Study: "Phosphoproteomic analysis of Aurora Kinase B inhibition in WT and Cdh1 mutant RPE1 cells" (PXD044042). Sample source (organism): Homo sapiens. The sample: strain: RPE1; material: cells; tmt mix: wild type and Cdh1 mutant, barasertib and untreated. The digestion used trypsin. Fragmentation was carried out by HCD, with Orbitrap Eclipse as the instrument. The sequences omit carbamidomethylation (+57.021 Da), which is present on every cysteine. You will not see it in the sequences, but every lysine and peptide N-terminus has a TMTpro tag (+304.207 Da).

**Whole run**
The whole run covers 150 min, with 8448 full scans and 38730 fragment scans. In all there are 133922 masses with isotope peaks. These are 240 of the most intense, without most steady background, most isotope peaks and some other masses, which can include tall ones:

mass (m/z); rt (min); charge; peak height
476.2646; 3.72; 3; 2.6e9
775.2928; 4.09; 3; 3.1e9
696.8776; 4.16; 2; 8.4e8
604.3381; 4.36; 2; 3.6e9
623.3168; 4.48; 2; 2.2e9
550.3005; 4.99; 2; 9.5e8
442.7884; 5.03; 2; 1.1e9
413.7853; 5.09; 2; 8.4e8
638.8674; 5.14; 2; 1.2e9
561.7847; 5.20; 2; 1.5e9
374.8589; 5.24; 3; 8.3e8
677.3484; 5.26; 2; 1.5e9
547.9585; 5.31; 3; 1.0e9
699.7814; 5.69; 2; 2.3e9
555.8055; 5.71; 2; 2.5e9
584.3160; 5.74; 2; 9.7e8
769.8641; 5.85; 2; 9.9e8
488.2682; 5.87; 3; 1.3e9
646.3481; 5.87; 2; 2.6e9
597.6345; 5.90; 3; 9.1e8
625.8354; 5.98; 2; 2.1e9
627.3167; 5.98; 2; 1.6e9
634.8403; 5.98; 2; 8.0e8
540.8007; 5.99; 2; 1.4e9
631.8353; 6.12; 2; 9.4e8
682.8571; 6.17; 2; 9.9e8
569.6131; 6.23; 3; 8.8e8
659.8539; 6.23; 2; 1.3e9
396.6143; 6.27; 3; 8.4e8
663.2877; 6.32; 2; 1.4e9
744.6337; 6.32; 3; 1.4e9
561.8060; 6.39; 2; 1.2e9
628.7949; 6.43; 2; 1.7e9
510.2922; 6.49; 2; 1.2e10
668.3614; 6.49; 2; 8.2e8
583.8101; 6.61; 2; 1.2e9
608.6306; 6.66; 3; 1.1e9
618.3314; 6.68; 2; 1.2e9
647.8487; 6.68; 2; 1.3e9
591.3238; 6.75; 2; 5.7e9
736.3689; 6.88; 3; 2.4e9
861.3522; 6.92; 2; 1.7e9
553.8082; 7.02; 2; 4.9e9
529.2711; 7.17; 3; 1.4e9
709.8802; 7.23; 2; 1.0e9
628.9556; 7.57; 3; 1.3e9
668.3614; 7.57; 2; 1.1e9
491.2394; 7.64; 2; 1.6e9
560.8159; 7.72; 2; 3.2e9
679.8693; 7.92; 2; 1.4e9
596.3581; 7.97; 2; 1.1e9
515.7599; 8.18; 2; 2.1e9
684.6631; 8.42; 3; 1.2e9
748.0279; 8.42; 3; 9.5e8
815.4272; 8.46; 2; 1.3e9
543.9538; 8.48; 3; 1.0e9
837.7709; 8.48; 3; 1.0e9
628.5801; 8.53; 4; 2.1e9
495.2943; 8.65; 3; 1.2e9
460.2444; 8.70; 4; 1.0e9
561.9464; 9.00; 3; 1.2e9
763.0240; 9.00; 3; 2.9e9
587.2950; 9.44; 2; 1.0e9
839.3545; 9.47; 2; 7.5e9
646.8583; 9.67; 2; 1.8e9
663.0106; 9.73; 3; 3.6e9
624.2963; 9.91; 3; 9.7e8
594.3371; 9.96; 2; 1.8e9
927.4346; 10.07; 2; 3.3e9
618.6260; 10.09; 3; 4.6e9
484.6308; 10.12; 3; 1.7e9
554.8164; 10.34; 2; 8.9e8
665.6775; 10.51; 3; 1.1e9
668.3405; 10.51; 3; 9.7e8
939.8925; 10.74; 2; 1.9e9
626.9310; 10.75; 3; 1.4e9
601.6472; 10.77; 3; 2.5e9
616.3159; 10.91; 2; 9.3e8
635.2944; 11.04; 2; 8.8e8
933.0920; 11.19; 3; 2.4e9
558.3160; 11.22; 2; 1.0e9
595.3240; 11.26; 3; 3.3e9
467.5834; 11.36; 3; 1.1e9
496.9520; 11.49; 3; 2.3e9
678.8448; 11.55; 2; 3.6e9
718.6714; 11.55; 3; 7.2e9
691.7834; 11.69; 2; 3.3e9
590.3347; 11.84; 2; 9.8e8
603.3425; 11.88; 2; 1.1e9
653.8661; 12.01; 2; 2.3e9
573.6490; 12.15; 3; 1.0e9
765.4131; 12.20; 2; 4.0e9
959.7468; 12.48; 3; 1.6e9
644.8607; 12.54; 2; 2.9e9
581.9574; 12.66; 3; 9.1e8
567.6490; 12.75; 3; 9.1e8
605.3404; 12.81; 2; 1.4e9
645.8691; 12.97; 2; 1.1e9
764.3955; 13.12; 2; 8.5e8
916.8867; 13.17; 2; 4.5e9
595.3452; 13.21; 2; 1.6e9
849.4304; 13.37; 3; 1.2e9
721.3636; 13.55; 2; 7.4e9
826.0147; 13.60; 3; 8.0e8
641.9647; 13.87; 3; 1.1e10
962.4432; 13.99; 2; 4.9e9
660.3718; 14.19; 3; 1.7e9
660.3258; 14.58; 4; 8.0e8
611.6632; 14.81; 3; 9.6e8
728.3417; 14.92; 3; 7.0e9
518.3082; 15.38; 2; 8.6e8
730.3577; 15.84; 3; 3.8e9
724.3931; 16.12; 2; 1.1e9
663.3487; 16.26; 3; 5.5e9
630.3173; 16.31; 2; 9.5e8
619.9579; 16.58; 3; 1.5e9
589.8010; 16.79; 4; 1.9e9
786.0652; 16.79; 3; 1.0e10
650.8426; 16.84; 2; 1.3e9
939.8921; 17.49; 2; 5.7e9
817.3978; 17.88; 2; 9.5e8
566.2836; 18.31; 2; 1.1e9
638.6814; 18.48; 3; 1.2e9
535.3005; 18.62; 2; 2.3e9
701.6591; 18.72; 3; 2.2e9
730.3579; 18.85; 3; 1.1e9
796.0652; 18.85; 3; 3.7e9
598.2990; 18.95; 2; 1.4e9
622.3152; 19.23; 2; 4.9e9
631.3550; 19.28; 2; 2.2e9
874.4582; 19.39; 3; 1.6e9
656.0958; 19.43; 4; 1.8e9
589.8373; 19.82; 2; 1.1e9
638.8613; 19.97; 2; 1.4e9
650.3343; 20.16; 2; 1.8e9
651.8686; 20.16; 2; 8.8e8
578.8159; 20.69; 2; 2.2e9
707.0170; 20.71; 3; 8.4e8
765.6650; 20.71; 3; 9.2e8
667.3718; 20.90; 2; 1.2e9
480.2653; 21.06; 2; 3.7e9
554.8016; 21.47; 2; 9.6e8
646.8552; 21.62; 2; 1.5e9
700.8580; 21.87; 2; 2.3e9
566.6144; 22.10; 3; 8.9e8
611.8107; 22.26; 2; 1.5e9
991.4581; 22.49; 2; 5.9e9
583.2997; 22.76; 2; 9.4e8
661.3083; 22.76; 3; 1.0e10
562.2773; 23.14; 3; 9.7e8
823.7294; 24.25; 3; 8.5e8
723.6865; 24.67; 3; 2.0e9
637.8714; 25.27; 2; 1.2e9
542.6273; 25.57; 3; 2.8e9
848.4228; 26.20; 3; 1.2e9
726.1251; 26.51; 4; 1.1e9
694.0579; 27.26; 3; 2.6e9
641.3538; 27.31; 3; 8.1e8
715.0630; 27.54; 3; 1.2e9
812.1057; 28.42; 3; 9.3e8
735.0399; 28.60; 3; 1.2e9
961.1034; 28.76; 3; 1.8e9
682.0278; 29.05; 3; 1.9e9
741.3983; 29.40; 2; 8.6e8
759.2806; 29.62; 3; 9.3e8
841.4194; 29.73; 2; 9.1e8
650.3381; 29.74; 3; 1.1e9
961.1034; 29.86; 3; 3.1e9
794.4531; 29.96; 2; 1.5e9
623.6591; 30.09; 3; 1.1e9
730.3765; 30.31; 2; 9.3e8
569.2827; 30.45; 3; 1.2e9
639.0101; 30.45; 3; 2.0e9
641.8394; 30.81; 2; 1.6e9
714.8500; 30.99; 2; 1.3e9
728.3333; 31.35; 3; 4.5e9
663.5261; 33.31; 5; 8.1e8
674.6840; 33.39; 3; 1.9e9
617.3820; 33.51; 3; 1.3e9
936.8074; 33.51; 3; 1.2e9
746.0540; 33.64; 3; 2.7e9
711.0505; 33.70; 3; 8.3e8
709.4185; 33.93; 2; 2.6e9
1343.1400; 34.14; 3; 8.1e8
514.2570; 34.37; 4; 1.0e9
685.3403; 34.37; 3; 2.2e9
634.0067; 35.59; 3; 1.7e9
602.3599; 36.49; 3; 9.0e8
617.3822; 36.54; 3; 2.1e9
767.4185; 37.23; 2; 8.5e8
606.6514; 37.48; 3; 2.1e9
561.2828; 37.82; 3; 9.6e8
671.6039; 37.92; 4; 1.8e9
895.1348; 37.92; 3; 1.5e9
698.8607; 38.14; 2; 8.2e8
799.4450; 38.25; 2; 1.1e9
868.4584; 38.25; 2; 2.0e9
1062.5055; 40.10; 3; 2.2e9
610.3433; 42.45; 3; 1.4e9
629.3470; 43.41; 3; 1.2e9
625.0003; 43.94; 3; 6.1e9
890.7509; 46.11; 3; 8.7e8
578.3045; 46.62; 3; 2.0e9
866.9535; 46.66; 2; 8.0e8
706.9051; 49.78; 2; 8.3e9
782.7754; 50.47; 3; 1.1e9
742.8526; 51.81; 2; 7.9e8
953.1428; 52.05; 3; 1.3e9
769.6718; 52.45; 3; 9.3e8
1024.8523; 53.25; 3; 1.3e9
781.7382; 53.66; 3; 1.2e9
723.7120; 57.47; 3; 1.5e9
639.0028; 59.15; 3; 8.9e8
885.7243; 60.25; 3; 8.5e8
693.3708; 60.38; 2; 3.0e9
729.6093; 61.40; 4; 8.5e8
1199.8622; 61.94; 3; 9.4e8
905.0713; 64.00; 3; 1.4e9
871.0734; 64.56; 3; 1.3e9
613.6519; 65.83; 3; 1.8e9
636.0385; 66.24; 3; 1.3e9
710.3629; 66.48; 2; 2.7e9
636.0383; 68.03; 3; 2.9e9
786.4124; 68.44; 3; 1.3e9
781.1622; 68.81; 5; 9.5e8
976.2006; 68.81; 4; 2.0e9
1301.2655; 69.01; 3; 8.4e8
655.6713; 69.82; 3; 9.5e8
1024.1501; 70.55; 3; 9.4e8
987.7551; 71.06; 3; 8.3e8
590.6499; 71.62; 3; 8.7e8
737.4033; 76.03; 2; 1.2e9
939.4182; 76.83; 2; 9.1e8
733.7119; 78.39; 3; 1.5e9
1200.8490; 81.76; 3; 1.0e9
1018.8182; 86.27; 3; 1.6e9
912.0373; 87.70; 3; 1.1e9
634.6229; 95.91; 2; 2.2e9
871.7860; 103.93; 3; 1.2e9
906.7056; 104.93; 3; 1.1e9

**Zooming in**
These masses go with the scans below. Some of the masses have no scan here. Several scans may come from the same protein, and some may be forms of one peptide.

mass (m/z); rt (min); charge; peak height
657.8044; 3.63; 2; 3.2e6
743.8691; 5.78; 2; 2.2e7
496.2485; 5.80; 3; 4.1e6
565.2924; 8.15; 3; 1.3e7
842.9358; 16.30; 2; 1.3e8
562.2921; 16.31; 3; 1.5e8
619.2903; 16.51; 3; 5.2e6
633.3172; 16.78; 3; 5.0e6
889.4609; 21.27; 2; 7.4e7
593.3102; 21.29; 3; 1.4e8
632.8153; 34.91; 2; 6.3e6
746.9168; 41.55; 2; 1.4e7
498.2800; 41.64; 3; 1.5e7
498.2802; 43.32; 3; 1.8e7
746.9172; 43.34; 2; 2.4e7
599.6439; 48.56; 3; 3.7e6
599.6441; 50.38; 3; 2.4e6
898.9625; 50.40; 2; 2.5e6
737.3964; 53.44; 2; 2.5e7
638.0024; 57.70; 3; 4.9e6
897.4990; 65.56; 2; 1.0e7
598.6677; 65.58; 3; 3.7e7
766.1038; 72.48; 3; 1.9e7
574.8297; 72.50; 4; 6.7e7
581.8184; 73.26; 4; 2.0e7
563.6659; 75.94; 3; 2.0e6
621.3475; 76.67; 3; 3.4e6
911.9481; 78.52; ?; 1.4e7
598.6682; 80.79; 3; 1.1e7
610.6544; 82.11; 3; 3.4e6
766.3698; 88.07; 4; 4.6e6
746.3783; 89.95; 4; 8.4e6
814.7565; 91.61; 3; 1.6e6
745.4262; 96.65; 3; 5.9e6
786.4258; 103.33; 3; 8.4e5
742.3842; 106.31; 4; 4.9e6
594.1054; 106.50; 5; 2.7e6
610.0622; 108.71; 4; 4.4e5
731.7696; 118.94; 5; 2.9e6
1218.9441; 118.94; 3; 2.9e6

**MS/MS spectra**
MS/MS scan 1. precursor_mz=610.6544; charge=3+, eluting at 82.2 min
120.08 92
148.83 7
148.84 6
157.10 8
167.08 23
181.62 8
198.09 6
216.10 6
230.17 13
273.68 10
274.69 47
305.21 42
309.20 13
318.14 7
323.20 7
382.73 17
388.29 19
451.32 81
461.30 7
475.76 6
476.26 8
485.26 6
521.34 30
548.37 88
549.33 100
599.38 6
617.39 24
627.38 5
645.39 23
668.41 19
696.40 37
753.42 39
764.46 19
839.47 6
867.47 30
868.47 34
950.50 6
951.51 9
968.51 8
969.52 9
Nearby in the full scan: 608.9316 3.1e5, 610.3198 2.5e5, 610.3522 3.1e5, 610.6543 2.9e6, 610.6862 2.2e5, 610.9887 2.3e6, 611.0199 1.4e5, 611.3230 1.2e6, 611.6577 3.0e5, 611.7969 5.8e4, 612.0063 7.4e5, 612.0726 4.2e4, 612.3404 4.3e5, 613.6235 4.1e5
Peptide candidates:
* PFFGNTFS(+79.97)PK: high, 99%
Assignments: [(120.08, "F immonium"), (198.09, "internal NT-18"), (216.10, "internal NT"), (274.69, "y2^2+"), (305.21, "tag ion"), (309.20, "y3-98^2+"), (382.73, "y4-98^2+"), (451.32, "y1"), (521.34, "a2"), (548.37, "y2"), (549.33, "b2"), (617.39, "y3-98"), (668.41, "a3"), (696.40, "b3"), (753.42, "b4"), (764.46, "y4-98"), (839.47, "a5"), (867.47, "b5"), (950.50, "b6-18"), (968.51, "b6"), (969.52, "b6 isotope")]

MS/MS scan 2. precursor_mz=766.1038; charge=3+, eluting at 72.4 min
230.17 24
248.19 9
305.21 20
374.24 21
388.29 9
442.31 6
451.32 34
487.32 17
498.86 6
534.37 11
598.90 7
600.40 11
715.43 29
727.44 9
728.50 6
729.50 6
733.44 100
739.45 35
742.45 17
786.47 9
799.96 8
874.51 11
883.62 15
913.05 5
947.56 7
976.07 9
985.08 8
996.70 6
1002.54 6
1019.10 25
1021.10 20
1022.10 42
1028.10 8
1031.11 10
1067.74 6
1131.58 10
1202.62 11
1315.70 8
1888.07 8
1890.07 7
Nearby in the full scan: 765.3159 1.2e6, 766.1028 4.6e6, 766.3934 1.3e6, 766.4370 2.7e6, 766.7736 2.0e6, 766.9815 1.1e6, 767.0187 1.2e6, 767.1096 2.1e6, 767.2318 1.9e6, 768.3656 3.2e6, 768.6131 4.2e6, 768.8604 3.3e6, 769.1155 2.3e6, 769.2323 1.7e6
Peptide candidates:
* S(+79.97)LLDASEEAIKK: high, 99%
Assignments: [(305.21, "tag ion"), (442.31, "y2^2+"), (451.32, "y1"), (487.32, "b2-98"), (498.86, "y3^2+"), (534.37, "y4^2+"), (598.90, "y5^2+"), (600.40, "b3-98"), (715.43, "b4-98"), (733.44, "precursor-98^3+"), (742.45, "y8^2+"), (786.47, "b5-98"), (799.96, "y9^2+"), (874.51, "b11-98^2+"), (883.62, "y2"), (913.05, "y11^2+"), (996.70, "y3"), (1002.54, "b7-98"), (1067.74, "y4"), (1131.58, "b8-98"), (1202.62, "b9-98"), (1315.70, "b10-98")]

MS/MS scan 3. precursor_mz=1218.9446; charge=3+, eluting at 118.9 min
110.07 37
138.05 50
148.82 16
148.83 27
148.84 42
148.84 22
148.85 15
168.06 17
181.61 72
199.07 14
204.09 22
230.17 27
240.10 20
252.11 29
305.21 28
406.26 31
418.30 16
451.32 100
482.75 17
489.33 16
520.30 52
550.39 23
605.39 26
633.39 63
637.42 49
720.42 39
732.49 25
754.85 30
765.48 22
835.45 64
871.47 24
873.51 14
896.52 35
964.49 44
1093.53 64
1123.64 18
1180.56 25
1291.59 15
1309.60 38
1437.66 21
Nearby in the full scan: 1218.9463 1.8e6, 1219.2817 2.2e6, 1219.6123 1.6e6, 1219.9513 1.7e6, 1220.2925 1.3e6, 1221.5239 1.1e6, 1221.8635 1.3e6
Peptide candidates:
* TNISDEESEQATEMLVHNAQNLMQSVK: high, 99%
Assignments: [(110.07, "H immonium"), (252.11, "internal HN"), (305.21, "tag ion"), (406.26, "b1"), (451.32, "y1"), (520.30, "b2"), (550.39, "y2"), (605.39, "a3"), (633.39, "b3"), (637.42, "y3"), (720.42, "b4"), (765.48, "y4"), (835.45, "b5"), (896.52, "y5"), (964.49, "b6"), (1093.53, "b7"), (1123.64, "y7"), (1180.56, "b8"), (1291.59, "b9-18"), (1309.60, "b9"), (1437.66, "b10")]

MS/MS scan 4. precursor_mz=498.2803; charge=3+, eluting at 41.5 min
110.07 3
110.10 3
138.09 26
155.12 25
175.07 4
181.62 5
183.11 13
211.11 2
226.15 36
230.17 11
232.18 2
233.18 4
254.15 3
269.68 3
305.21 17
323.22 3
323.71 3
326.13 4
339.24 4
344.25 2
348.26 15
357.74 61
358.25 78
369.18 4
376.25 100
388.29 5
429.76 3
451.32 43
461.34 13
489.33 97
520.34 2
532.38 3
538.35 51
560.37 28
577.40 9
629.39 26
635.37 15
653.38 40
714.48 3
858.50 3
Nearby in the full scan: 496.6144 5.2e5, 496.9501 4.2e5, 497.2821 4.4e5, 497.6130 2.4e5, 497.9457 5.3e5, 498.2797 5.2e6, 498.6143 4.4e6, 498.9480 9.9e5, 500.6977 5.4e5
Peptide candidates:
* ALAS(+79.97)IDSK: high, 99%
Assignments: [(269.68, "y2^2+"), (305.21, "tag ion"), (348.26, "a1"), (376.25, "b1"), (451.32, "y1"), (461.34, "a2"), (489.33, "b2"), (520.34, "y2-18"), (532.38, "a3"), (538.35, "y2"), (560.37, "b3"), (629.39, "b4-98"), (635.37, "y3-18"), (653.38, "y3")]

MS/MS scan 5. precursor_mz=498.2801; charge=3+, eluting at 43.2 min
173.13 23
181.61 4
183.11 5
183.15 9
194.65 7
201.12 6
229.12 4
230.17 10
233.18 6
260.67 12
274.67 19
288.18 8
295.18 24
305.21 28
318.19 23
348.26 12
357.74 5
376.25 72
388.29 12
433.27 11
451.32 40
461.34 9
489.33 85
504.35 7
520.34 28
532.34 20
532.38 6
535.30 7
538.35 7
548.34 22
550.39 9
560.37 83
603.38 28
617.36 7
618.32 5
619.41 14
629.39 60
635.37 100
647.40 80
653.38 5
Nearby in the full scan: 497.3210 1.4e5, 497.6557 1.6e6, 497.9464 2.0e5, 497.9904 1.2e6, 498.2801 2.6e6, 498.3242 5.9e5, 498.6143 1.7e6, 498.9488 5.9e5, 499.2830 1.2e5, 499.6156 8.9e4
The same precursor as scan 4, but 2 min later. A modification may sit on another residue here, which would move the fragments between the two sites. Recurring here: scan 4's b1, b2, b3 and y1.
Peptide candidates:
* ALASIDS(+79.97)K: high, 99%
Assignments: [(173.13, "internal SI-28"), (183.11, "internal SI-18"), (201.12, "internal SI"), (229.12, "internal ID"), (260.67, "y2-98^2+"), (305.21, "tag ion"), (318.19, "y3-98^2+"), (348.26, "a1"), (376.25, "b1"), (451.32, "y1"), (461.34, "a2"), (489.33, "b2"), (520.34, "y2-98"), (532.38, "a3"), (560.37, "b3"), (618.32, "y2"), (619.41, "a4"), (629.39, "b4-18"), (635.37, "y3-98"), (647.40, "b4")]

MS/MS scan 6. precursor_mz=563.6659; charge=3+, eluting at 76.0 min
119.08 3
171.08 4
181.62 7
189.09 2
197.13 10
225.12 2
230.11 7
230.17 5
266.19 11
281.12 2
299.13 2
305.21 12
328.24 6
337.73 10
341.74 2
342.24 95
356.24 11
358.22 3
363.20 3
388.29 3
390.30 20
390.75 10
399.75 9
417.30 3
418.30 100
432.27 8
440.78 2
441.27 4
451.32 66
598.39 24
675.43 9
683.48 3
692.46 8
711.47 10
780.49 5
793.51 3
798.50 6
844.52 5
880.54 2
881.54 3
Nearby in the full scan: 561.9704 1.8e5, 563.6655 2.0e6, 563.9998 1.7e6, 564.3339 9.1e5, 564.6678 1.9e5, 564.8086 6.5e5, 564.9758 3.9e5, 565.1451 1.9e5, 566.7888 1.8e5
Peptide candidates:
* IPT(+79.97)ISTQLK: high, 99%
Assignments: [(171.08, "internal ST-18"), (189.09, "internal ST"), (230.11, "internal TQ"), (305.21, "tag ion"), (390.30, "a1"), (418.30, "b1"), (451.32, "y1"), (598.39, "b3-98"), (675.43, "y3-17"), (692.46, "y3"), (711.47, "b4-98"), (793.51, "y4"), (798.50, "b5-98"), (880.54, "y5")]

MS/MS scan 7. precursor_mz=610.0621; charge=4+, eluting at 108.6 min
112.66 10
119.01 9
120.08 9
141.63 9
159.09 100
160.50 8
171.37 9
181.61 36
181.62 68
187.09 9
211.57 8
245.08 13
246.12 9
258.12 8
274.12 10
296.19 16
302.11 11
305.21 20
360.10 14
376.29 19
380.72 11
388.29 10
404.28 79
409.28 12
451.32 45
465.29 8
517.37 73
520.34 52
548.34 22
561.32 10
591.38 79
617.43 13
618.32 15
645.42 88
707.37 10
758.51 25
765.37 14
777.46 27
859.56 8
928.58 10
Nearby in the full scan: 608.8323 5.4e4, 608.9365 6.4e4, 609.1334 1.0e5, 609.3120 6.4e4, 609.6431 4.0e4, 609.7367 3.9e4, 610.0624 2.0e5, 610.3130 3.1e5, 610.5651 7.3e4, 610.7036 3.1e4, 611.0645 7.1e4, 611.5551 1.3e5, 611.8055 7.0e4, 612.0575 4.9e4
Peptide candidates:
* VLQLTSWDEDAWAS(+79.97)K: high, 99%
Assignments: [(159.09, "W immonium"), (245.08, "internal DE"), (246.12, "internal SW-28"), (258.12, "internal AW"), (274.12, "internal SW"), (296.19, "y3-98^2+"), (302.11, "internal WD"), (305.21, "tag ion"), (360.10, "internal DED"), (376.29, "a1"), (404.28, "b1"), (451.32, "y1"), (517.37, "b2"), (520.34, "y2-98"), (591.38, "y3-98"), (617.43, "a3"), (618.32, "y2"), (645.42, "b3"), (758.51, "b4"), (777.46, "y4-98"), (859.56, "b5"), (928.58, "b6-18")]

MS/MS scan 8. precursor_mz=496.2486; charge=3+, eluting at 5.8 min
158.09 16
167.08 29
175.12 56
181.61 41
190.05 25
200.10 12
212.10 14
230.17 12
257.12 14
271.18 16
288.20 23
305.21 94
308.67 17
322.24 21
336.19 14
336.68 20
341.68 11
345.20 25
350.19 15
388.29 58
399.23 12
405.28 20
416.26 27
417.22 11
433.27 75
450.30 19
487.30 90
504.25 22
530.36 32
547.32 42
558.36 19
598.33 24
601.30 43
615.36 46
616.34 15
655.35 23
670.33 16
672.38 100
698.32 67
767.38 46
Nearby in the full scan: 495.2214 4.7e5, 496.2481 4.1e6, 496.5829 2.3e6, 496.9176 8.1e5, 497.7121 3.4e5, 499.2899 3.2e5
Peptide candidates:
* QNS(+79.97)TGQAQIR: fairly high, 95%
Assignments: [(158.09, "y1-17"), (175.12, "y1"), (200.10, "internal QA"), (257.12, "internal GQA"), (271.18, "y2-17"), (288.20, "y2"), (305.21, "tag ion"), (399.23, "y3-17"), (405.28, "a1"), (416.26, "y3"), (433.27, "b1"), (487.30, "y4"), (547.32, "b2"), (598.33, "y5-17"), (615.36, "y5"), (616.34, "b3-98"), (655.35, "y6-17"), (672.38, "y6")]

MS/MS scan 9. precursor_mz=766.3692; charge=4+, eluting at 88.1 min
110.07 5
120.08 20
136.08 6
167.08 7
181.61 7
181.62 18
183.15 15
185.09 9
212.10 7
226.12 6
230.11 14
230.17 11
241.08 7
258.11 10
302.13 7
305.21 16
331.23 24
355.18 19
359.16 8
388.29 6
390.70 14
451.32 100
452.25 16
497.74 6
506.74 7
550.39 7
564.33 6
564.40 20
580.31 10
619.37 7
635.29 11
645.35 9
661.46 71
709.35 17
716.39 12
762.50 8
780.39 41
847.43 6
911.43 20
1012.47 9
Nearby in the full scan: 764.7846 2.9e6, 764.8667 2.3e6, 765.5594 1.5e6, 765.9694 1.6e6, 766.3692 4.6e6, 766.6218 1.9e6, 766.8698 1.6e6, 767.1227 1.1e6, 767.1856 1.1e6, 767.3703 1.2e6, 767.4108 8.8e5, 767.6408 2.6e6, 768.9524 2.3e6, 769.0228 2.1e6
Peptide candidates:
* M(+15.99)QEAMTQEVSDVFS(+79.97)DTTTPIK: very low, 35%
* M(+15.99)QEAMTQEVS(+79.97)DVFSDTTTPIK: very low, 30%
* M(+15.99)QEAMTQEVSDVFSDT(+79.97)TTPIK: very low, 15%
* M(+15.99)QEAMTQEVSDVFSDTT(+79.97)TPIK: very low, 10%
The peaks do not settle the modification site.
Assignments for the leading candidate: [(120.08, "F immonium"), (212.10, "internal TQ-18"), (230.11, "internal TQ"), (258.11, "internal QE"), (302.13, "internal VSD"), (305.21, "tag ion"), (331.23, "y3^2+"), (359.16, "internal TQE"), (451.32, "y1"), (452.25, "b1"), (564.40, "y2"), (580.31, "b2"), (645.35, "b3-64"), (661.46, "y3"), (709.35, "b3"), (716.39, "b4-64"), (762.50, "y4"), (780.39, "b4"), (847.43, "b5-64"), (911.43, "b5"), (1012.47, "b6")]

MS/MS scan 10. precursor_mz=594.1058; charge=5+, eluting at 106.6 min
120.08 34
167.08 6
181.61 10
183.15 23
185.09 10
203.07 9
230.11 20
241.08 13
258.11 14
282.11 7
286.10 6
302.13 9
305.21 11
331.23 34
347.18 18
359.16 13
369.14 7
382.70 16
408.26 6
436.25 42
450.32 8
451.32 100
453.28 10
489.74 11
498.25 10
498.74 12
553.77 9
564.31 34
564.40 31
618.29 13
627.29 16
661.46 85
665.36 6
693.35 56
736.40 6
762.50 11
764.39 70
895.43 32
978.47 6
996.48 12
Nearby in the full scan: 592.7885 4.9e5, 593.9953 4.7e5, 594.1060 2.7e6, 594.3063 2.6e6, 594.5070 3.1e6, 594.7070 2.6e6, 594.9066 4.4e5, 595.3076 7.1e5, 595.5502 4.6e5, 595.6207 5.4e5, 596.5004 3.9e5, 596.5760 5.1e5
Peptide candidates:
* MQEAMTQEVSDVFSDTTTPIK: high, 99%
Assignments: [(120.08, "F immonium"), (203.07, "internal SD"), (230.11, "internal TQ"), (258.11, "internal QE"), (302.13, "internal VSD"), (305.21, "tag ion"), (331.23, "y3^2+"), (359.16, "internal TQE"), (408.26, "a1"), (436.25, "b1"), (451.32, "y1"), (564.31, "b2"), (564.40, "y2"), (661.46, "y3"), (665.36, "a3"), (693.35, "b3"), (736.40, "a4"), (762.50, "y4"), (764.39, "b4"), (895.43, "b5"), (978.47, "b6-18"), (996.48, "b6")]

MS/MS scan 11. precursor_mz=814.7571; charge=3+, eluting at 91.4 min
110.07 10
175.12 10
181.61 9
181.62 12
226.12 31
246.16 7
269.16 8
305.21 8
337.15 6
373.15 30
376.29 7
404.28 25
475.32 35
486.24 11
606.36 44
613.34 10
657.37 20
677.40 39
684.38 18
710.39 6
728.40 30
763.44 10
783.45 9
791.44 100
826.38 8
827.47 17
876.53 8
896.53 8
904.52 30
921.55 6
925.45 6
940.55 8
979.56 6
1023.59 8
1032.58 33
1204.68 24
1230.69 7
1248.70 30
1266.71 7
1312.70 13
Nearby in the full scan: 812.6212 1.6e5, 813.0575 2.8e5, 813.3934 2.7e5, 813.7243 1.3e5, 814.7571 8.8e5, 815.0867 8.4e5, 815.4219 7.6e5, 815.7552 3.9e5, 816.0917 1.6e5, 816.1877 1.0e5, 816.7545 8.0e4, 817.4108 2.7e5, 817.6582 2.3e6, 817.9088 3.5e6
Peptide candidates:
* VAMANIQPQM(+15.99)LVAGATS(+79.97)IAR: low, 60%
* VAMANIQPQM(+15.99)LVAGAT(+79.97)SIAR: low, 40%
The peaks do not settle the modification site.
Assignments for the leading candidate: [(175.12, "y1"), (226.12, "internal QP"), (246.16, "y2"), (305.21, "tag ion"), (373.15, "internal PQM(+15.99)"), (376.29, "a1"), (404.28, "b1"), (475.32, "b2"), (486.24, "internal PQM(+15.99)L"), (606.36, "b3"), (657.37, "y7-98"), (677.40, "b4"), (728.40, "y8-98"), (763.44, "a5"), (791.44, "b5"), (826.38, "y8"), (827.47, "y9-98"), (876.53, "a6"), (904.52, "b6"), (925.45, "y9"), (940.55, "y10-98"), (1032.58, "b7"), (1312.70, "y13-98")]

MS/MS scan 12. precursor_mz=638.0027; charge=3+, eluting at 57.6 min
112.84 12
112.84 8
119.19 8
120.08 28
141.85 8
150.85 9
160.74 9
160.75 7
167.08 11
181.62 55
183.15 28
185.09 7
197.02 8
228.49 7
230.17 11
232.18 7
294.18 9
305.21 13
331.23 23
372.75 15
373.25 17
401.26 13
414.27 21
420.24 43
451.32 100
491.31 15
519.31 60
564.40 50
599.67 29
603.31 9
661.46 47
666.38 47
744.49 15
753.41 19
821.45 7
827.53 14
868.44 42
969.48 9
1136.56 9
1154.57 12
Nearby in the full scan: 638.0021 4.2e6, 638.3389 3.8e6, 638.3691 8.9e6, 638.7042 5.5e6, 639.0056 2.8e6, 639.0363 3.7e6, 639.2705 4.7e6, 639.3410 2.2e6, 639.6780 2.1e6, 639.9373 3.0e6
Against scan 10, the neutral mass is about 1054.51 Da lighter. The peaks in common include scan 10's y1, y2, y3 and y3^2+.
Peptide candidates:
* DVFSDTTT(+79.97)PIK: high, 98%
Assignments: [(120.08, "F immonium"), (305.21, "tag ion"), (331.23, "y3^2+"), (372.75, "y4-98^2+"), (420.24, "b1"), (451.32, "y1"), (491.31, "a2"), (519.31, "b2"), (564.40, "y2"), (661.46, "y3"), (666.38, "b3"), (744.49, "y4-98"), (753.41, "b4"), (868.44, "b5"), (969.48, "b6")]

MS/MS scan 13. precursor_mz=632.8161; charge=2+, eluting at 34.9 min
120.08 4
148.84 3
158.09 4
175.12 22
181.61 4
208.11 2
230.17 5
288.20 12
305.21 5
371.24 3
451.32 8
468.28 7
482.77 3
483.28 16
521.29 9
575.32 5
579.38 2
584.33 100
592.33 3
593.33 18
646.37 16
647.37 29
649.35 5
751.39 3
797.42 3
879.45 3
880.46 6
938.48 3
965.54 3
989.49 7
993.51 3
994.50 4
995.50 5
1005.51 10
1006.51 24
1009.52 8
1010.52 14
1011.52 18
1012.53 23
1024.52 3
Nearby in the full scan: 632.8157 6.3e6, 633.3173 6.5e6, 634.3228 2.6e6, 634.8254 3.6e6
Peptide candidates:
* TDAGFT(+79.97)LR: high, 99%
Assignments: [(120.08, "F immonium"), (158.09, "y1-17"), (175.12, "y1"), (288.20, "y2"), (305.21, "tag ion"), (371.24, "y3-98"), (521.29, "b2"), (592.33, "b3"), (646.37, "y6-98"), (649.35, "b4"), (879.45, "b6-98")]

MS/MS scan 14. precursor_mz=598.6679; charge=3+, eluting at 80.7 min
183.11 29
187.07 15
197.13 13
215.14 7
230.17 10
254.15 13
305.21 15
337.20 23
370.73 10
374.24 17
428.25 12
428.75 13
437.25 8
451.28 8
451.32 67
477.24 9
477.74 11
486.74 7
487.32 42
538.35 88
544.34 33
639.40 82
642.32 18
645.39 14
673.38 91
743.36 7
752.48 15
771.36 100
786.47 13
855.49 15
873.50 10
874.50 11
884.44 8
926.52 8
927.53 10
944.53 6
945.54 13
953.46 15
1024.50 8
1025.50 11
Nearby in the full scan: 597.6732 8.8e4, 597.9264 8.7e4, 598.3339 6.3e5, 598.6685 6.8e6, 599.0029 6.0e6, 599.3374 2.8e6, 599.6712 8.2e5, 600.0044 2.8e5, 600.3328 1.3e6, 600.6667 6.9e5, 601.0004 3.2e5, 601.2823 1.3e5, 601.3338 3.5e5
Peptide candidates:
* S(+79.97)LGEISALTSK: high, 99%
Assignments: [(187.07, "internal GE"), (197.13, "internal LT-18"), (215.14, "internal LT"), (305.21, "tag ion"), (451.32, "y1"), (487.32, "b2-98"), (538.35, "y2"), (544.34, "b3-98"), (639.40, "y3"), (642.32, "b3"), (673.38, "b4-98"), (743.36, "a4"), (752.48, "y4"), (771.36, "b4"), (786.47, "b5-98"), (873.50, "b6-98"), (884.44, "b5"), (944.53, "b7-98"), (953.46, "b6-18"), (1024.50, "b7-18")]

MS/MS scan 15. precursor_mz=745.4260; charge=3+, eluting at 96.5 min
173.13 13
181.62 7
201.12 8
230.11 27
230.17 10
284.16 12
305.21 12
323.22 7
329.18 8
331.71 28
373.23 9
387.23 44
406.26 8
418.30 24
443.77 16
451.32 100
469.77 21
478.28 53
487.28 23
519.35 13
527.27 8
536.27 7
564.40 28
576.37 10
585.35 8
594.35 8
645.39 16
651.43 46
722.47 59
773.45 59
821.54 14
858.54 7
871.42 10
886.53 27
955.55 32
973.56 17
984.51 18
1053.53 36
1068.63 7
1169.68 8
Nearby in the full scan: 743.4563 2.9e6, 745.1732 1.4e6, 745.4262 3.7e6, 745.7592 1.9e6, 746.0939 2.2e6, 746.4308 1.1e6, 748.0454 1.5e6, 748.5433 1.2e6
Peptide candidates:
* LTGS(+79.97)QLSITQVASIK: high, 99%
Assignments: [(173.13, "internal LS-28"), (201.12, "internal LS"), (230.11, "internal TQ"), (305.21, "tag ion"), (329.18, "internal QLS"), (418.30, "b1"), (451.32, "y1"), (519.35, "b2"), (564.40, "y2"), (576.37, "b3"), (645.39, "b4-98"), (651.43, "y3"), (722.47, "y4"), (773.45, "b5-98"), (821.54, "y5"), (871.42, "b5"), (886.53, "b6-98"), (973.56, "b7-98"), (984.51, "b6"), (1053.53, "b7-18")]

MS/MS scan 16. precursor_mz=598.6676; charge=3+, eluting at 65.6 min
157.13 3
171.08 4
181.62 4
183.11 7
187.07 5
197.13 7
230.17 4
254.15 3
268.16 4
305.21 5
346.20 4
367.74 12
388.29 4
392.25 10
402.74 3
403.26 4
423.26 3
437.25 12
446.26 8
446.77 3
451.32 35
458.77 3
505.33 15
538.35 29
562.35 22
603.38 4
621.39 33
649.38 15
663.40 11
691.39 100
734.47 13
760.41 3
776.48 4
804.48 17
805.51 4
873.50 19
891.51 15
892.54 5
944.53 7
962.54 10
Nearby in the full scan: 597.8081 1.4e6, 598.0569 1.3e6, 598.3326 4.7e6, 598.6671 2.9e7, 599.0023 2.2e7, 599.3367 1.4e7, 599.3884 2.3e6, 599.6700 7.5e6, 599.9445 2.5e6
Peptide candidates:
* SLGEISALT(+79.97)SK: high, 98%
Assignments: [(187.07, "internal GE"), (305.21, "tag ion"), (367.74, "y4-98^2+"), (392.25, "b1"), (403.26, "y5-98^2+"), (446.77, "y6-98^2+"), (451.32, "y1"), (505.33, "b2"), (538.35, "y2"), (562.35, "b3"), (621.39, "y3-98"), (663.40, "a4"), (691.39, "b4"), (734.47, "y4-98"), (776.48, "a5"), (804.48, "b5"), (805.51, "y5-98"), (873.50, "b6-18"), (891.51, "b6"), (892.54, "y6-98"), (944.53, "b7-18"), (962.54, "b7")]

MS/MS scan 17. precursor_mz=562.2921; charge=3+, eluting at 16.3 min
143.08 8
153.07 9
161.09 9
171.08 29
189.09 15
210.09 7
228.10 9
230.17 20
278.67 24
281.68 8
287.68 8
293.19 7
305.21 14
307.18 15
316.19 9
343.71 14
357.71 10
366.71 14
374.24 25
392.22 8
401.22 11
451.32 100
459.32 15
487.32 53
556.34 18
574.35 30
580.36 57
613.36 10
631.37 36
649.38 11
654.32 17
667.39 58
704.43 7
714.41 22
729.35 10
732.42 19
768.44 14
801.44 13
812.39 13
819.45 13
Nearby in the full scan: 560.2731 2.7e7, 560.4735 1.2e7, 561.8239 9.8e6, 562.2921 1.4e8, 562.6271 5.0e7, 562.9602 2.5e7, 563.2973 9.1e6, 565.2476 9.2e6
Peptide candidates:
* S(+79.97)ISGTSTSEK: high, 99%
Assignments: [(161.09, "internal TS-28"), (171.08, "internal TS-18"), (189.09, "internal TS"), (281.68, "y2-18^2+"), (305.21, "tag ion"), (451.32, "y1"), (487.32, "b2-98"), (574.35, "b3-98"), (580.36, "y2"), (631.37, "b4-98"), (649.38, "y3-18"), (654.32, "b3-18"), (667.39, "y3"), (729.35, "b4"), (732.42, "b5-98"), (768.44, "y4"), (812.39, "b5-18"), (819.45, "b6-98")]

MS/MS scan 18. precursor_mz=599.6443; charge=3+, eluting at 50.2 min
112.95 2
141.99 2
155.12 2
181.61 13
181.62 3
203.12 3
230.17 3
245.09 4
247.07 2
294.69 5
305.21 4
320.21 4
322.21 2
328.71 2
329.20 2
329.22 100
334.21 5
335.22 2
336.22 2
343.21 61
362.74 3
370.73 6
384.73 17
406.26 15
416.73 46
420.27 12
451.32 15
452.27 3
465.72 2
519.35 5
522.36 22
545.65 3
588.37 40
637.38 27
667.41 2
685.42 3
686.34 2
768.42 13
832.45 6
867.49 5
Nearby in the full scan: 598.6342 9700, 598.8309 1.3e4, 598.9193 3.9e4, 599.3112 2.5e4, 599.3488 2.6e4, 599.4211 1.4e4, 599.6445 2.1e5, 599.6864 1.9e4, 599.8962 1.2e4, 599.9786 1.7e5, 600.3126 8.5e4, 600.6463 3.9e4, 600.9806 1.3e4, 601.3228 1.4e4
Peptide candidates:
* TIS(+79.97)PM(+15.99)VMDAK: high, 99%
Assignments: [(305.21, "tag ion"), (406.26, "b1"), (451.32, "y1"), (519.35, "b2"), (522.36, "y2"), (588.37, "b3-98"), (637.38, "y3"), (685.42, "b4-98"), (686.34, "b3"), (768.42, "y4"), (832.45, "b5-98"), (867.49, "y5")]

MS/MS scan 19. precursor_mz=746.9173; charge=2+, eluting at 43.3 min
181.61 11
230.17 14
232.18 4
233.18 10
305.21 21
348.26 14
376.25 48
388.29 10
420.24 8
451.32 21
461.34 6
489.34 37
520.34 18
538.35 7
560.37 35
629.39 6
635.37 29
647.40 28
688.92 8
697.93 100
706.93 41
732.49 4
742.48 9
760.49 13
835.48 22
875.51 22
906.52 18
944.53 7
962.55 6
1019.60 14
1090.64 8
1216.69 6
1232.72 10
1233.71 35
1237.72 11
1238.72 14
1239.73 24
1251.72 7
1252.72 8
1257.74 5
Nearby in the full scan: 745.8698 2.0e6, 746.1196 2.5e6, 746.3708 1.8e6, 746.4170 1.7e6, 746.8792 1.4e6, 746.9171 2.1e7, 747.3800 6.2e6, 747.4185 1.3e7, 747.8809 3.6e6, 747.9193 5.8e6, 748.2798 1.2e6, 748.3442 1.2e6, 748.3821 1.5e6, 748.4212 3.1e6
Same neutral mass as scan 4, in a different charge state, but 2 min later. A modification may sit on another residue here, which would move the fragments between the two sites. Shared peaks include scan 4's b1, b2, b3 and y1.
Peptide candidates:
* ALASIDS(+79.97)K: high, 99%
Assignments: [(305.21, "tag ion"), (348.26, "a1"), (376.25, "b1"), (451.32, "y1"), (461.34, "a2"), (489.34, "b2"), (520.34, "y2-98"), (560.37, "b3"), (629.39, "b4-18"), (635.37, "y3-98"), (647.40, "b4"), (697.93, "precursor-98^2+"), (732.49, "a5"), (742.48, "b5-18"), (760.49, "b5"), (835.48, "y5-98"), (875.51, "b6"), (906.52, "y6-98"), (944.53, "b7-98"), (1019.60, "y7-98")]

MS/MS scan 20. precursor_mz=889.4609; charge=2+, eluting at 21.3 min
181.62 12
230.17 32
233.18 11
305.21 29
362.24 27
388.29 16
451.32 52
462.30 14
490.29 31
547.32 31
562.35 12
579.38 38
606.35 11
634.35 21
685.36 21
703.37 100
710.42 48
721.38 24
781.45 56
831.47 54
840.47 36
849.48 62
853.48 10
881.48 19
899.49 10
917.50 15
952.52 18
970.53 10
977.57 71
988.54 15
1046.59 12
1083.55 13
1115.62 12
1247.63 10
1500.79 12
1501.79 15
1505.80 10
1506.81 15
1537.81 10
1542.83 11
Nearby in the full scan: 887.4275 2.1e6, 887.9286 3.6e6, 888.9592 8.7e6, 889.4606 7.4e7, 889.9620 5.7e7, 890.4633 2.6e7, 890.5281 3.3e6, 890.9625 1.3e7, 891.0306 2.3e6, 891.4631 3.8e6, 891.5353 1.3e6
Peptide candidates:
* GQGSS(+79.97)PVAMQK: high, 99%
Assignments: [(305.21, "tag ion"), (362.24, "b1"), (451.32, "y1"), (462.30, "a2"), (490.29, "b2"), (547.32, "b3"), (562.35, "y2-17"), (579.38, "y2"), (606.35, "a4"), (634.35, "b4"), (703.37, "b5-98"), (710.42, "y3"), (781.45, "y4"), (840.47, "precursor-98^2+"), (899.49, "b7-98"), (970.53, "b8-98"), (977.57, "y6"), (1046.59, "y7-98")]

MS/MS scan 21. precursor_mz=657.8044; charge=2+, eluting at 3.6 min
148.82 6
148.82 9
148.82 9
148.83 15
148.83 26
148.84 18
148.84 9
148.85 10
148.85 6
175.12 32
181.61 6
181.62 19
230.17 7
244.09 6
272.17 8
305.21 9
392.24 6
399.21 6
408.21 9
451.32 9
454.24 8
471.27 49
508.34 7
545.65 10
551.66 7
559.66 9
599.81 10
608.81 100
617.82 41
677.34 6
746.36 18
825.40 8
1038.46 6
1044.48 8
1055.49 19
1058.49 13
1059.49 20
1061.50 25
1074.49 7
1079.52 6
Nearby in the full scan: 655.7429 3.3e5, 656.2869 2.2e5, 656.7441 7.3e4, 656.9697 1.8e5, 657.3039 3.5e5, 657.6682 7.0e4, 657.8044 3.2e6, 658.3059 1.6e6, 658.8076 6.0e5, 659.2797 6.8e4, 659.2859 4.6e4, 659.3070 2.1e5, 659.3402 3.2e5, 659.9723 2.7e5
Peptide candidates:
* GEGES(+79.97)PQAR: fairly high, 90%
Assignments: [(175.12, "y1"), (305.21, "tag ion"), (454.24, "y4-17"), (471.27, "y4"), (608.81, "precursor-98^2+"), (677.34, "b4"), (746.36, "b5-98")]

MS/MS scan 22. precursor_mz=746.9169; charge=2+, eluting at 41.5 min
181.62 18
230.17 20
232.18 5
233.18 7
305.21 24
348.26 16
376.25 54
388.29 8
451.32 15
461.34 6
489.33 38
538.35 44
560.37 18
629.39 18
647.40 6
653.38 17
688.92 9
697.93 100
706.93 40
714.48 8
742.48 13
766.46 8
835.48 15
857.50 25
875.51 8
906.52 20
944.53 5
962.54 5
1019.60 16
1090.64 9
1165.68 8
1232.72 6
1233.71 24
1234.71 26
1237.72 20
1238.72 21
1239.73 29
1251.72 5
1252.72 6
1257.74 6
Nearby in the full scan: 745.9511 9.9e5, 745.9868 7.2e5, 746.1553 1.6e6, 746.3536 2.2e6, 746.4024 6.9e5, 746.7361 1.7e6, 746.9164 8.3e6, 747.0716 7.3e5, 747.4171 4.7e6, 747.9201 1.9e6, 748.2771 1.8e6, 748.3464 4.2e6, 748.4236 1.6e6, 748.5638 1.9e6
The same neutral mass as scan 4, in a different charge state and at about the same time. The peaks in common include scan 4's b1, b2, b3, y1, y2 and y3.
Peptide candidates:
* ALAS(+79.97)IDSK: high, 99%
Assignments: [(305.21, "tag ion"), (348.26, "a1"), (376.25, "b1"), (451.32, "y1"), (461.34, "a2"), (489.33, "b2"), (538.35, "y2"), (560.37, "b3"), (629.39, "b4-98"), (653.38, "y3"), (697.93, "precursor-98^2+"), (742.48, "b5-98"), (766.46, "y4"), (835.48, "y5-98"), (857.50, "b6-98"), (906.52, "y6-98"), (944.53, "b7-98"), (1019.60, "y7-98")]

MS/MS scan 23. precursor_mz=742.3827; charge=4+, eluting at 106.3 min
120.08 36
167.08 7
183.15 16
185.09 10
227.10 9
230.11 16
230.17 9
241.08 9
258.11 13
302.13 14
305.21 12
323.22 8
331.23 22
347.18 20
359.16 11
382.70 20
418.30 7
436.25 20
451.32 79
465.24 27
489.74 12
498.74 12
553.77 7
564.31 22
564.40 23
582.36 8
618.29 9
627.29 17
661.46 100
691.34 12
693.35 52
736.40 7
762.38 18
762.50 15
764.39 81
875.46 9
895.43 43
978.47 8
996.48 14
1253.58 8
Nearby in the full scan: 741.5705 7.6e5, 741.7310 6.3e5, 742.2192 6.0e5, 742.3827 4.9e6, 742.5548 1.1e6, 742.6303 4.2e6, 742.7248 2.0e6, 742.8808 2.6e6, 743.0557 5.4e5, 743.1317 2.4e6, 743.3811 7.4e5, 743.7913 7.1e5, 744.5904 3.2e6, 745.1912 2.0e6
The same neutral mass as scan 10, at another charge and at about the same time. Recurring here: scan 10's b4, b5, b6, y1, y2, y3, y3^2+ and y4.
Peptide candidates:
* MQEAMTQEVSDVFSDTTTPIK: high, 99%
Assignments: [(120.08, "F immonium"), (230.11, "internal TQ"), (258.11, "internal QE"), (302.13, "internal VSD"), (305.21, "tag ion"), (331.23, "y3^2+"), (359.16, "internal TQE"), (436.25, "b1"), (451.32, "y1"), (564.31, "b2"), (564.40, "y2"), (661.46, "y3"), (693.35, "b3"), (736.40, "a4"), (762.50, "y4"), (764.39, "b4"), (895.43, "b5"), (978.47, "b6-18"), (996.48, "b6"), (1253.58, "b8")]

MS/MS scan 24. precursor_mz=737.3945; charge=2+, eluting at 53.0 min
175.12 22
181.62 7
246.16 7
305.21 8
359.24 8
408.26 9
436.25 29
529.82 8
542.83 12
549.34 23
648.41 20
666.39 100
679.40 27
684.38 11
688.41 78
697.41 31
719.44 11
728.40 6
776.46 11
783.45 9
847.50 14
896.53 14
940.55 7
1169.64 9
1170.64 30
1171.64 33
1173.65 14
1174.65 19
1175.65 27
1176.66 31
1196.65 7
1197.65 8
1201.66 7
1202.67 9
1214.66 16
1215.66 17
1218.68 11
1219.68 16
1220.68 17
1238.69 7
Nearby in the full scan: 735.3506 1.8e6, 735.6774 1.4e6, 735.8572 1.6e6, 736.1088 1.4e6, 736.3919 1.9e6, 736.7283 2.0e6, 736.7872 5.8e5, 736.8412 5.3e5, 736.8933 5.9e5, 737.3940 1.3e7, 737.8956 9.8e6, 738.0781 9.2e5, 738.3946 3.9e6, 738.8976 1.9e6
Peptide candidates:
* MLVAGATS(+79.97)IAR: medium, 80%
* MLVAGAT(+79.97)SIAR: very low, 20%
The peaks do not settle the modification site.
Assignments for the leading candidate: [(175.12, "y1"), (246.16, "y2"), (305.21, "tag ion"), (359.24, "y3"), (408.26, "a1"), (436.25, "b1"), (549.34, "b2"), (648.41, "b3"), (688.41, "precursor-98^2+"), (719.44, "b4"), (776.46, "b5"), (847.50, "b6"), (940.55, "y10-98")]

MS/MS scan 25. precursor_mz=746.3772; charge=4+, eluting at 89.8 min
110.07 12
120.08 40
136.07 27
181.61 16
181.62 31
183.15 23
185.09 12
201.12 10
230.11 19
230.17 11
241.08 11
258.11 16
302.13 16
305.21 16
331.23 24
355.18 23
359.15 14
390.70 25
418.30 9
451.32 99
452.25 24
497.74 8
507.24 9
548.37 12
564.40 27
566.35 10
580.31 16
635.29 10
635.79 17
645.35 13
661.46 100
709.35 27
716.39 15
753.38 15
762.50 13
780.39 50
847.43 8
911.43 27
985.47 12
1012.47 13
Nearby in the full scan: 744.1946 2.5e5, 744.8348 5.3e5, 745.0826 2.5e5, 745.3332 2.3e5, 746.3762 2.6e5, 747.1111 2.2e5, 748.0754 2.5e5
Against scan 23, this peptide measures about 15.98 Da heavier. Shared peaks include scan 23's y1, y2, y3, y3^2+ and y4. Moved by the same mass: scan 23's b3 to 709.35, b4 to 780.39, b5 to 911.43, b6 to 1012.47.
Peptide candidates:
* M(+15.99)QEAMTQEVSDVFSDTTTPIK: high, 99%
Assignments: [(120.08, "F immonium"), (230.11, "internal TQ"), (258.11, "internal QE"), (302.13, "internal VSD"), (305.21, "tag ion"), (331.23, "y3^2+"), (359.15, "internal TQE"), (451.32, "y1"), (452.25, "b1"), (564.40, "y2"), (580.31, "b2"), (645.35, "b3-64"), (661.46, "y3"), (709.35, "b3"), (716.39, "b4-64"), (762.50, "y4"), (780.39, "b4"), (847.43, "b5-64"), (911.43, "b5"), (1012.47, "b6")]

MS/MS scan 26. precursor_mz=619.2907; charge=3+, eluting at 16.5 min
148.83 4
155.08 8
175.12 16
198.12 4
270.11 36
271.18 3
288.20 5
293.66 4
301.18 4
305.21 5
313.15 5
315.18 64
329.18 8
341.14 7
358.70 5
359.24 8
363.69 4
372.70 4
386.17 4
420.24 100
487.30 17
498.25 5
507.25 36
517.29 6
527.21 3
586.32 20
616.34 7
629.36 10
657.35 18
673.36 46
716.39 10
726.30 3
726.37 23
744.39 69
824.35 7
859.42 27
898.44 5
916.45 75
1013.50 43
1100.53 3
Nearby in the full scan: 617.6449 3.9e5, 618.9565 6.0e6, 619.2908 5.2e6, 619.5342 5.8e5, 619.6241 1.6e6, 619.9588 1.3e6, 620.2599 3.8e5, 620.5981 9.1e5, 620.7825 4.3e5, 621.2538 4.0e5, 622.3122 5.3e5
Peptide candidates:
* DPS(+79.97)ASPGDAGEQAIR selected as M+1: high, 99%
Assignments: [(155.08, "internal PG"), (175.12, "y1"), (270.11, "internal PGD"), (271.18, "y2-17"), (288.20, "y2"), (305.21, "tag ion"), (313.15, "internal ASPG"), (341.14, "internal PGDA"), (359.24, "y3"), (386.17, "internal AGEQ"), (420.24, "b1"), (487.30, "y4"), (498.25, "y10-18^2+"), (507.25, "y10^2+"), (517.29, "b2"), (527.21, "internal PGDAGE"), (586.32, "b3-98"), (616.34, "y5"), (657.35, "b4-98"), (673.36, "y6"), (744.39, "y7"), (824.35, "b5-18"), (859.42, "y8"), (898.44, "y9-18"), (916.45, "y9"), (1013.50, "y10"), (1100.53, "y11")]

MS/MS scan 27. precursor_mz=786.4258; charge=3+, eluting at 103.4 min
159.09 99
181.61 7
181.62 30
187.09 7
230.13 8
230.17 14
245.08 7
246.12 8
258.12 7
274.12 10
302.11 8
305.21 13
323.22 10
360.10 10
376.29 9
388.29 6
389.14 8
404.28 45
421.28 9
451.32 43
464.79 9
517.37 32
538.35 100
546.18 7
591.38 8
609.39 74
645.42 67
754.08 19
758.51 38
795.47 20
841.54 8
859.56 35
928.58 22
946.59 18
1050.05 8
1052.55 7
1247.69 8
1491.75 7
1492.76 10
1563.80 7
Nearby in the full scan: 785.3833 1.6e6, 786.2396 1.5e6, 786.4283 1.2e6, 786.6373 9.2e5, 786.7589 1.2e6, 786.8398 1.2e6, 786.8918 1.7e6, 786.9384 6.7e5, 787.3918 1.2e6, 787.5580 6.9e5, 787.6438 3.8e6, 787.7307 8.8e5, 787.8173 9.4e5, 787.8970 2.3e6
Relative to scan 7, the neutral mass is about 79.96 Da lighter. Recurring here: that scan's b1, b2, b3, b4, b5 and y1. Shifted by that mass: scan 7's y2 to 538.35.
Peptide candidates:
* VLQLTSWDEDAWASK: high, 99%
Assignments: [(159.09, "W immonium"), (230.13, "internal AW-28"), (245.08, "internal DE"), (246.12, "internal SW-28"), (258.12, "internal AW"), (274.12, "internal SW"), (302.11, "internal WD"), (305.21, "tag ion"), (360.10, "internal DED"), (376.29, "a1"), (389.14, "internal SWD"), (404.28, "b1"), (451.32, "y1"), (517.37, "b2"), (538.35, "y2"), (546.18, "internal WDED"), (591.38, "y3-18"), (609.39, "y3"), (645.42, "b3"), (758.51, "b4"), (795.47, "y4"), (841.54, "b5-18"), (859.56, "b5"), (928.58, "b6-18"), (946.59, "b6"), (1247.69, "b8"), (1491.75, "b10"), (1492.76, "b10 isotope")]

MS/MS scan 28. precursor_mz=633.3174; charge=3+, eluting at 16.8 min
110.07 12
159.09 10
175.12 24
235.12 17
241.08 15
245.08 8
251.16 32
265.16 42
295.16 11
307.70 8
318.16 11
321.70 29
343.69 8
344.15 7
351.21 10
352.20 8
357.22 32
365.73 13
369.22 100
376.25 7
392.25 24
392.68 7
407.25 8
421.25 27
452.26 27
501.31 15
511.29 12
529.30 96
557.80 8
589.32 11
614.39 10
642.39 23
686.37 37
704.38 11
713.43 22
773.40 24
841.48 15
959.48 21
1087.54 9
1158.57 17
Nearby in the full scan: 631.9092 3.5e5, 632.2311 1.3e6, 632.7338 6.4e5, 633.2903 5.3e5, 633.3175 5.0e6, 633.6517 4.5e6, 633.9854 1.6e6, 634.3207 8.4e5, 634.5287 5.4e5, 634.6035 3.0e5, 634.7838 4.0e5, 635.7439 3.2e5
Peptide candidates:
* SHIAQWSPHT(+79.97)PPR: high, 99%
Assignments: [(110.07, "H immonium"), (159.09, "W immonium"), (175.12, "y1"), (235.12, "internal PH"), (265.16, "b2^2+"), (295.16, "y5-98^2+"), (321.70, "b3^2+"), (343.69, "y6-98^2+"), (344.15, "y5^2+"), (351.21, "y3-18"), (352.20, "y3-17"), (357.22, "b4^2+"), (369.22, "y3"), (392.25, "b1"), (392.68, "y6^2+"), (421.25, "b5^2+"), (452.26, "y4-98"), (501.31, "a2"), (511.29, "b2-18"), (529.30, "b2"), (557.80, "b7^2+"), (589.32, "y5-98"), (614.39, "a3"), (642.39, "b3"), (686.37, "y6-98"), (713.43, "b4"), (773.40, "y7-98"), (841.48, "b5"), (959.48, "y8-98"), (1087.54, "y9-98"), (1158.57, "y10-98")]

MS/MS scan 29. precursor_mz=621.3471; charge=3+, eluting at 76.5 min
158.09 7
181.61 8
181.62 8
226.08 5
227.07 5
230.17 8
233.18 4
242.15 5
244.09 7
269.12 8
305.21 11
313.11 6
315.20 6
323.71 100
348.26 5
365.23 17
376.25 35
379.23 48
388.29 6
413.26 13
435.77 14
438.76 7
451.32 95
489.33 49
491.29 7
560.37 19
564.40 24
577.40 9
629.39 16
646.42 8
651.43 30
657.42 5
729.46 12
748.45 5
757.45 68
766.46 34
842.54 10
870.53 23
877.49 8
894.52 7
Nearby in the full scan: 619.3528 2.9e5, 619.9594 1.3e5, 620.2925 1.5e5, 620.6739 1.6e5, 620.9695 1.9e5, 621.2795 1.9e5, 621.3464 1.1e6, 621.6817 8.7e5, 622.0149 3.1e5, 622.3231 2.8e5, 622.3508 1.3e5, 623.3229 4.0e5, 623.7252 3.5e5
Peptide candidates:
* ALAS(+79.97)QLQDSLK: high, 99%
Assignments: [(242.15, "internal QL"), (244.09, "internal QD"), (305.21, "tag ion"), (348.26, "a1"), (376.25, "b1"), (438.76, "y5-18^2+"), (451.32, "y1"), (489.33, "b2"), (560.37, "b3"), (564.40, "y2"), (629.39, "b4-98"), (651.43, "y3"), (748.45, "y4-18"), (757.45, "b5-98"), (766.46, "y4"), (870.53, "b6-98"), (877.49, "y5-17"), (894.52, "y5")]

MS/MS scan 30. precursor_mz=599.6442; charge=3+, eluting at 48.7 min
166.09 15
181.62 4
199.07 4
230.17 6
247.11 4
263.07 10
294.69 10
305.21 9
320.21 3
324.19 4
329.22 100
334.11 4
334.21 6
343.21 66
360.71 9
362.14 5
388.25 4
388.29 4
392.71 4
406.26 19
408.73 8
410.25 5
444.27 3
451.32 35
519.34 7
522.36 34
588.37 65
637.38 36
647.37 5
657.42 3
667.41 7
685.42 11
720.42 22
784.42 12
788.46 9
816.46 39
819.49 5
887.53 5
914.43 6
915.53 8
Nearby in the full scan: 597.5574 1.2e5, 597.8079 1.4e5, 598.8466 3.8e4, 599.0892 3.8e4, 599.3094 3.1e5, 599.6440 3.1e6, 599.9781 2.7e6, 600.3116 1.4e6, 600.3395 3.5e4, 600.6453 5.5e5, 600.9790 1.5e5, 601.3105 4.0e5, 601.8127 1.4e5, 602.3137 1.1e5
The same precursor as scan 18, but 2 min earlier. A modification may sit on another residue here, which would move the fragments between the two sites. The peaks in common include scan 18's b1, b2, y1, y2 and y3.
Peptide candidates:
* TIS(+79.97)PMVM(+15.99)DAK: high, 99%
Assignments: [(247.11, "internal VM(+15.99)"), (263.07, "internal M(+15.99)D"), (305.21, "tag ion"), (334.11, "internal M(+15.99)DA"), (360.71, "y4-64^2+"), (362.14, "internal VM(+15.99)D"), (392.71, "y4^2+"), (406.26, "b1"), (451.32, "y1"), (519.34, "b2"), (522.36, "y2"), (588.37, "b3-98"), (637.38, "y3"), (685.42, "b4-98"), (720.42, "y4-64"), (784.42, "y4"), (816.46, "b5-98"), (819.49, "y5-64"), (914.43, "b5"), (915.53, "b6-98")]

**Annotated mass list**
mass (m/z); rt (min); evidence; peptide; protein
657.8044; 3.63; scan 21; GEGES(+79.97)PQAR; VCL
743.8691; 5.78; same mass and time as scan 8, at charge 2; QNS(+79.97)TGQAQIR; RASAL2
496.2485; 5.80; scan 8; QNS(+79.97)TGQAQIR; RASAL2
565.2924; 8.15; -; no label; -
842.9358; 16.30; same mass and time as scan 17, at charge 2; S(+79.97)ISGTSTSEK; RASAL2
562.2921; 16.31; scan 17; S(+79.97)ISGTSTSEK; RASAL2
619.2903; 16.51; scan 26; DPS(+79.97)ASPGDAGEQAIR selected as M+1; VCL
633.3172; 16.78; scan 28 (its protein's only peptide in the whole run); SHIAQWSPHT(+79.97)PPR; IL6ST (rests on one peptide)
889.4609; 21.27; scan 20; GQGSS(+79.97)PVAMQK; VCL
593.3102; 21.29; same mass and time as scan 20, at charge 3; GQGSS(+79.97)PVAMQK; VCL
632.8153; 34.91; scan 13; TDAGFT(+79.97)LR; VCL
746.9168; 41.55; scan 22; ALAS(+79.97)IDSK; VCL
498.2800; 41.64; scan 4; ALAS(+79.97)IDSK; VCL
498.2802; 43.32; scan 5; ALASIDS(+79.97)K; VCL
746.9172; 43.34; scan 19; ALASIDS(+79.97)K; VCL
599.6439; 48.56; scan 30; TIS(+79.97)PMVM(+15.99)DAK; VCL
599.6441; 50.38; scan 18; TIS(+79.97)PM(+15.99)VMDAK; VCL
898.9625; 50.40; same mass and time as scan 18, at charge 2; TIS(+79.97)PM(+15.99)VMDAK; VCL
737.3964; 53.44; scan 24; MLVAGATS(+79.97)IAR (site uncertain); VCL
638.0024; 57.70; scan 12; DVFSDTTT(+79.97)PIK; VCL
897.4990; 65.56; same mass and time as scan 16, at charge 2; SLGEISALT(+79.97)SK; VCL
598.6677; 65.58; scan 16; SLGEISALT(+79.97)SK; VCL
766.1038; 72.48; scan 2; S(+79.97)LLDASEEAIKK; VCL
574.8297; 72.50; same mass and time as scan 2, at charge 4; S(+79.97)LLDASEEAIKK; VCL
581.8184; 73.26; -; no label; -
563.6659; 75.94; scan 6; IPT(+79.97)ISTQLK; VCL
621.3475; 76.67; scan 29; ALAS(+79.97)QLQDSLK; VCL
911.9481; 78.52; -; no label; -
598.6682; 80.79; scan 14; S(+79.97)LGEISALTSK; VCL
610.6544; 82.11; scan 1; PFFGNTFS(+79.97)PK; CBY1
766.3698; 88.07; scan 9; M(+15.99)QEAMTQEVSDVFS(+79.97)DTTTPIK (site uncertain); VCL
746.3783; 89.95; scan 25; M(+15.99)QEAMTQEVSDVFSDTTTPIK; VCL
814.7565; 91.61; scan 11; VAMANIQPQM(+15.99)LVAGATS(+79.97)IAR (site uncertain); VCL
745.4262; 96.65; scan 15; LTGS(+79.97)QLSITQVASIK; RASAL2
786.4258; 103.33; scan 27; VLQLTSWDEDAWASK; VCL
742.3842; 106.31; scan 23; MQEAMTQEVSDVFSDTTTPIK; VCL
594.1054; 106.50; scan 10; MQEAMTQEVSDVFSDTTTPIK; VCL
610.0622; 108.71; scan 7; VLQLTSWDEDAWAS(+79.97)K; VCL
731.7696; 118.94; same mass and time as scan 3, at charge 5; TNISDEESEQATEMLVHNAQNLMQSVK; VCL
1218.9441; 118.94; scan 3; TNISDEESEQATEMLVHNAQNLMQSVK; VCL

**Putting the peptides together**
- Scans 2, 3, 4, 5, 6, 7, 9, 10, 11, 12, 13, 14, 16, 18, 19, 20, 21, 22, 23, 24, 25, 26, 27, 29 and 30: 16 peptides of Vinculin (VCL, P18206). These scans cover residues 247-261, 269-276, 286-300, 342-352, 434-444, 562-581, 587-607, 721-732, 739-758, 793-802, 1056-1064, 1077-1103 and 1118-1125 of its 1134 residues.
- Scans 8, 15 and 17: 3 peptides of Ras GTPase-activating protein nGAP (RASAL2, Q9UJF2). These scans cover residues 16-25, 733-747 and 862-871 of its 1139 residues.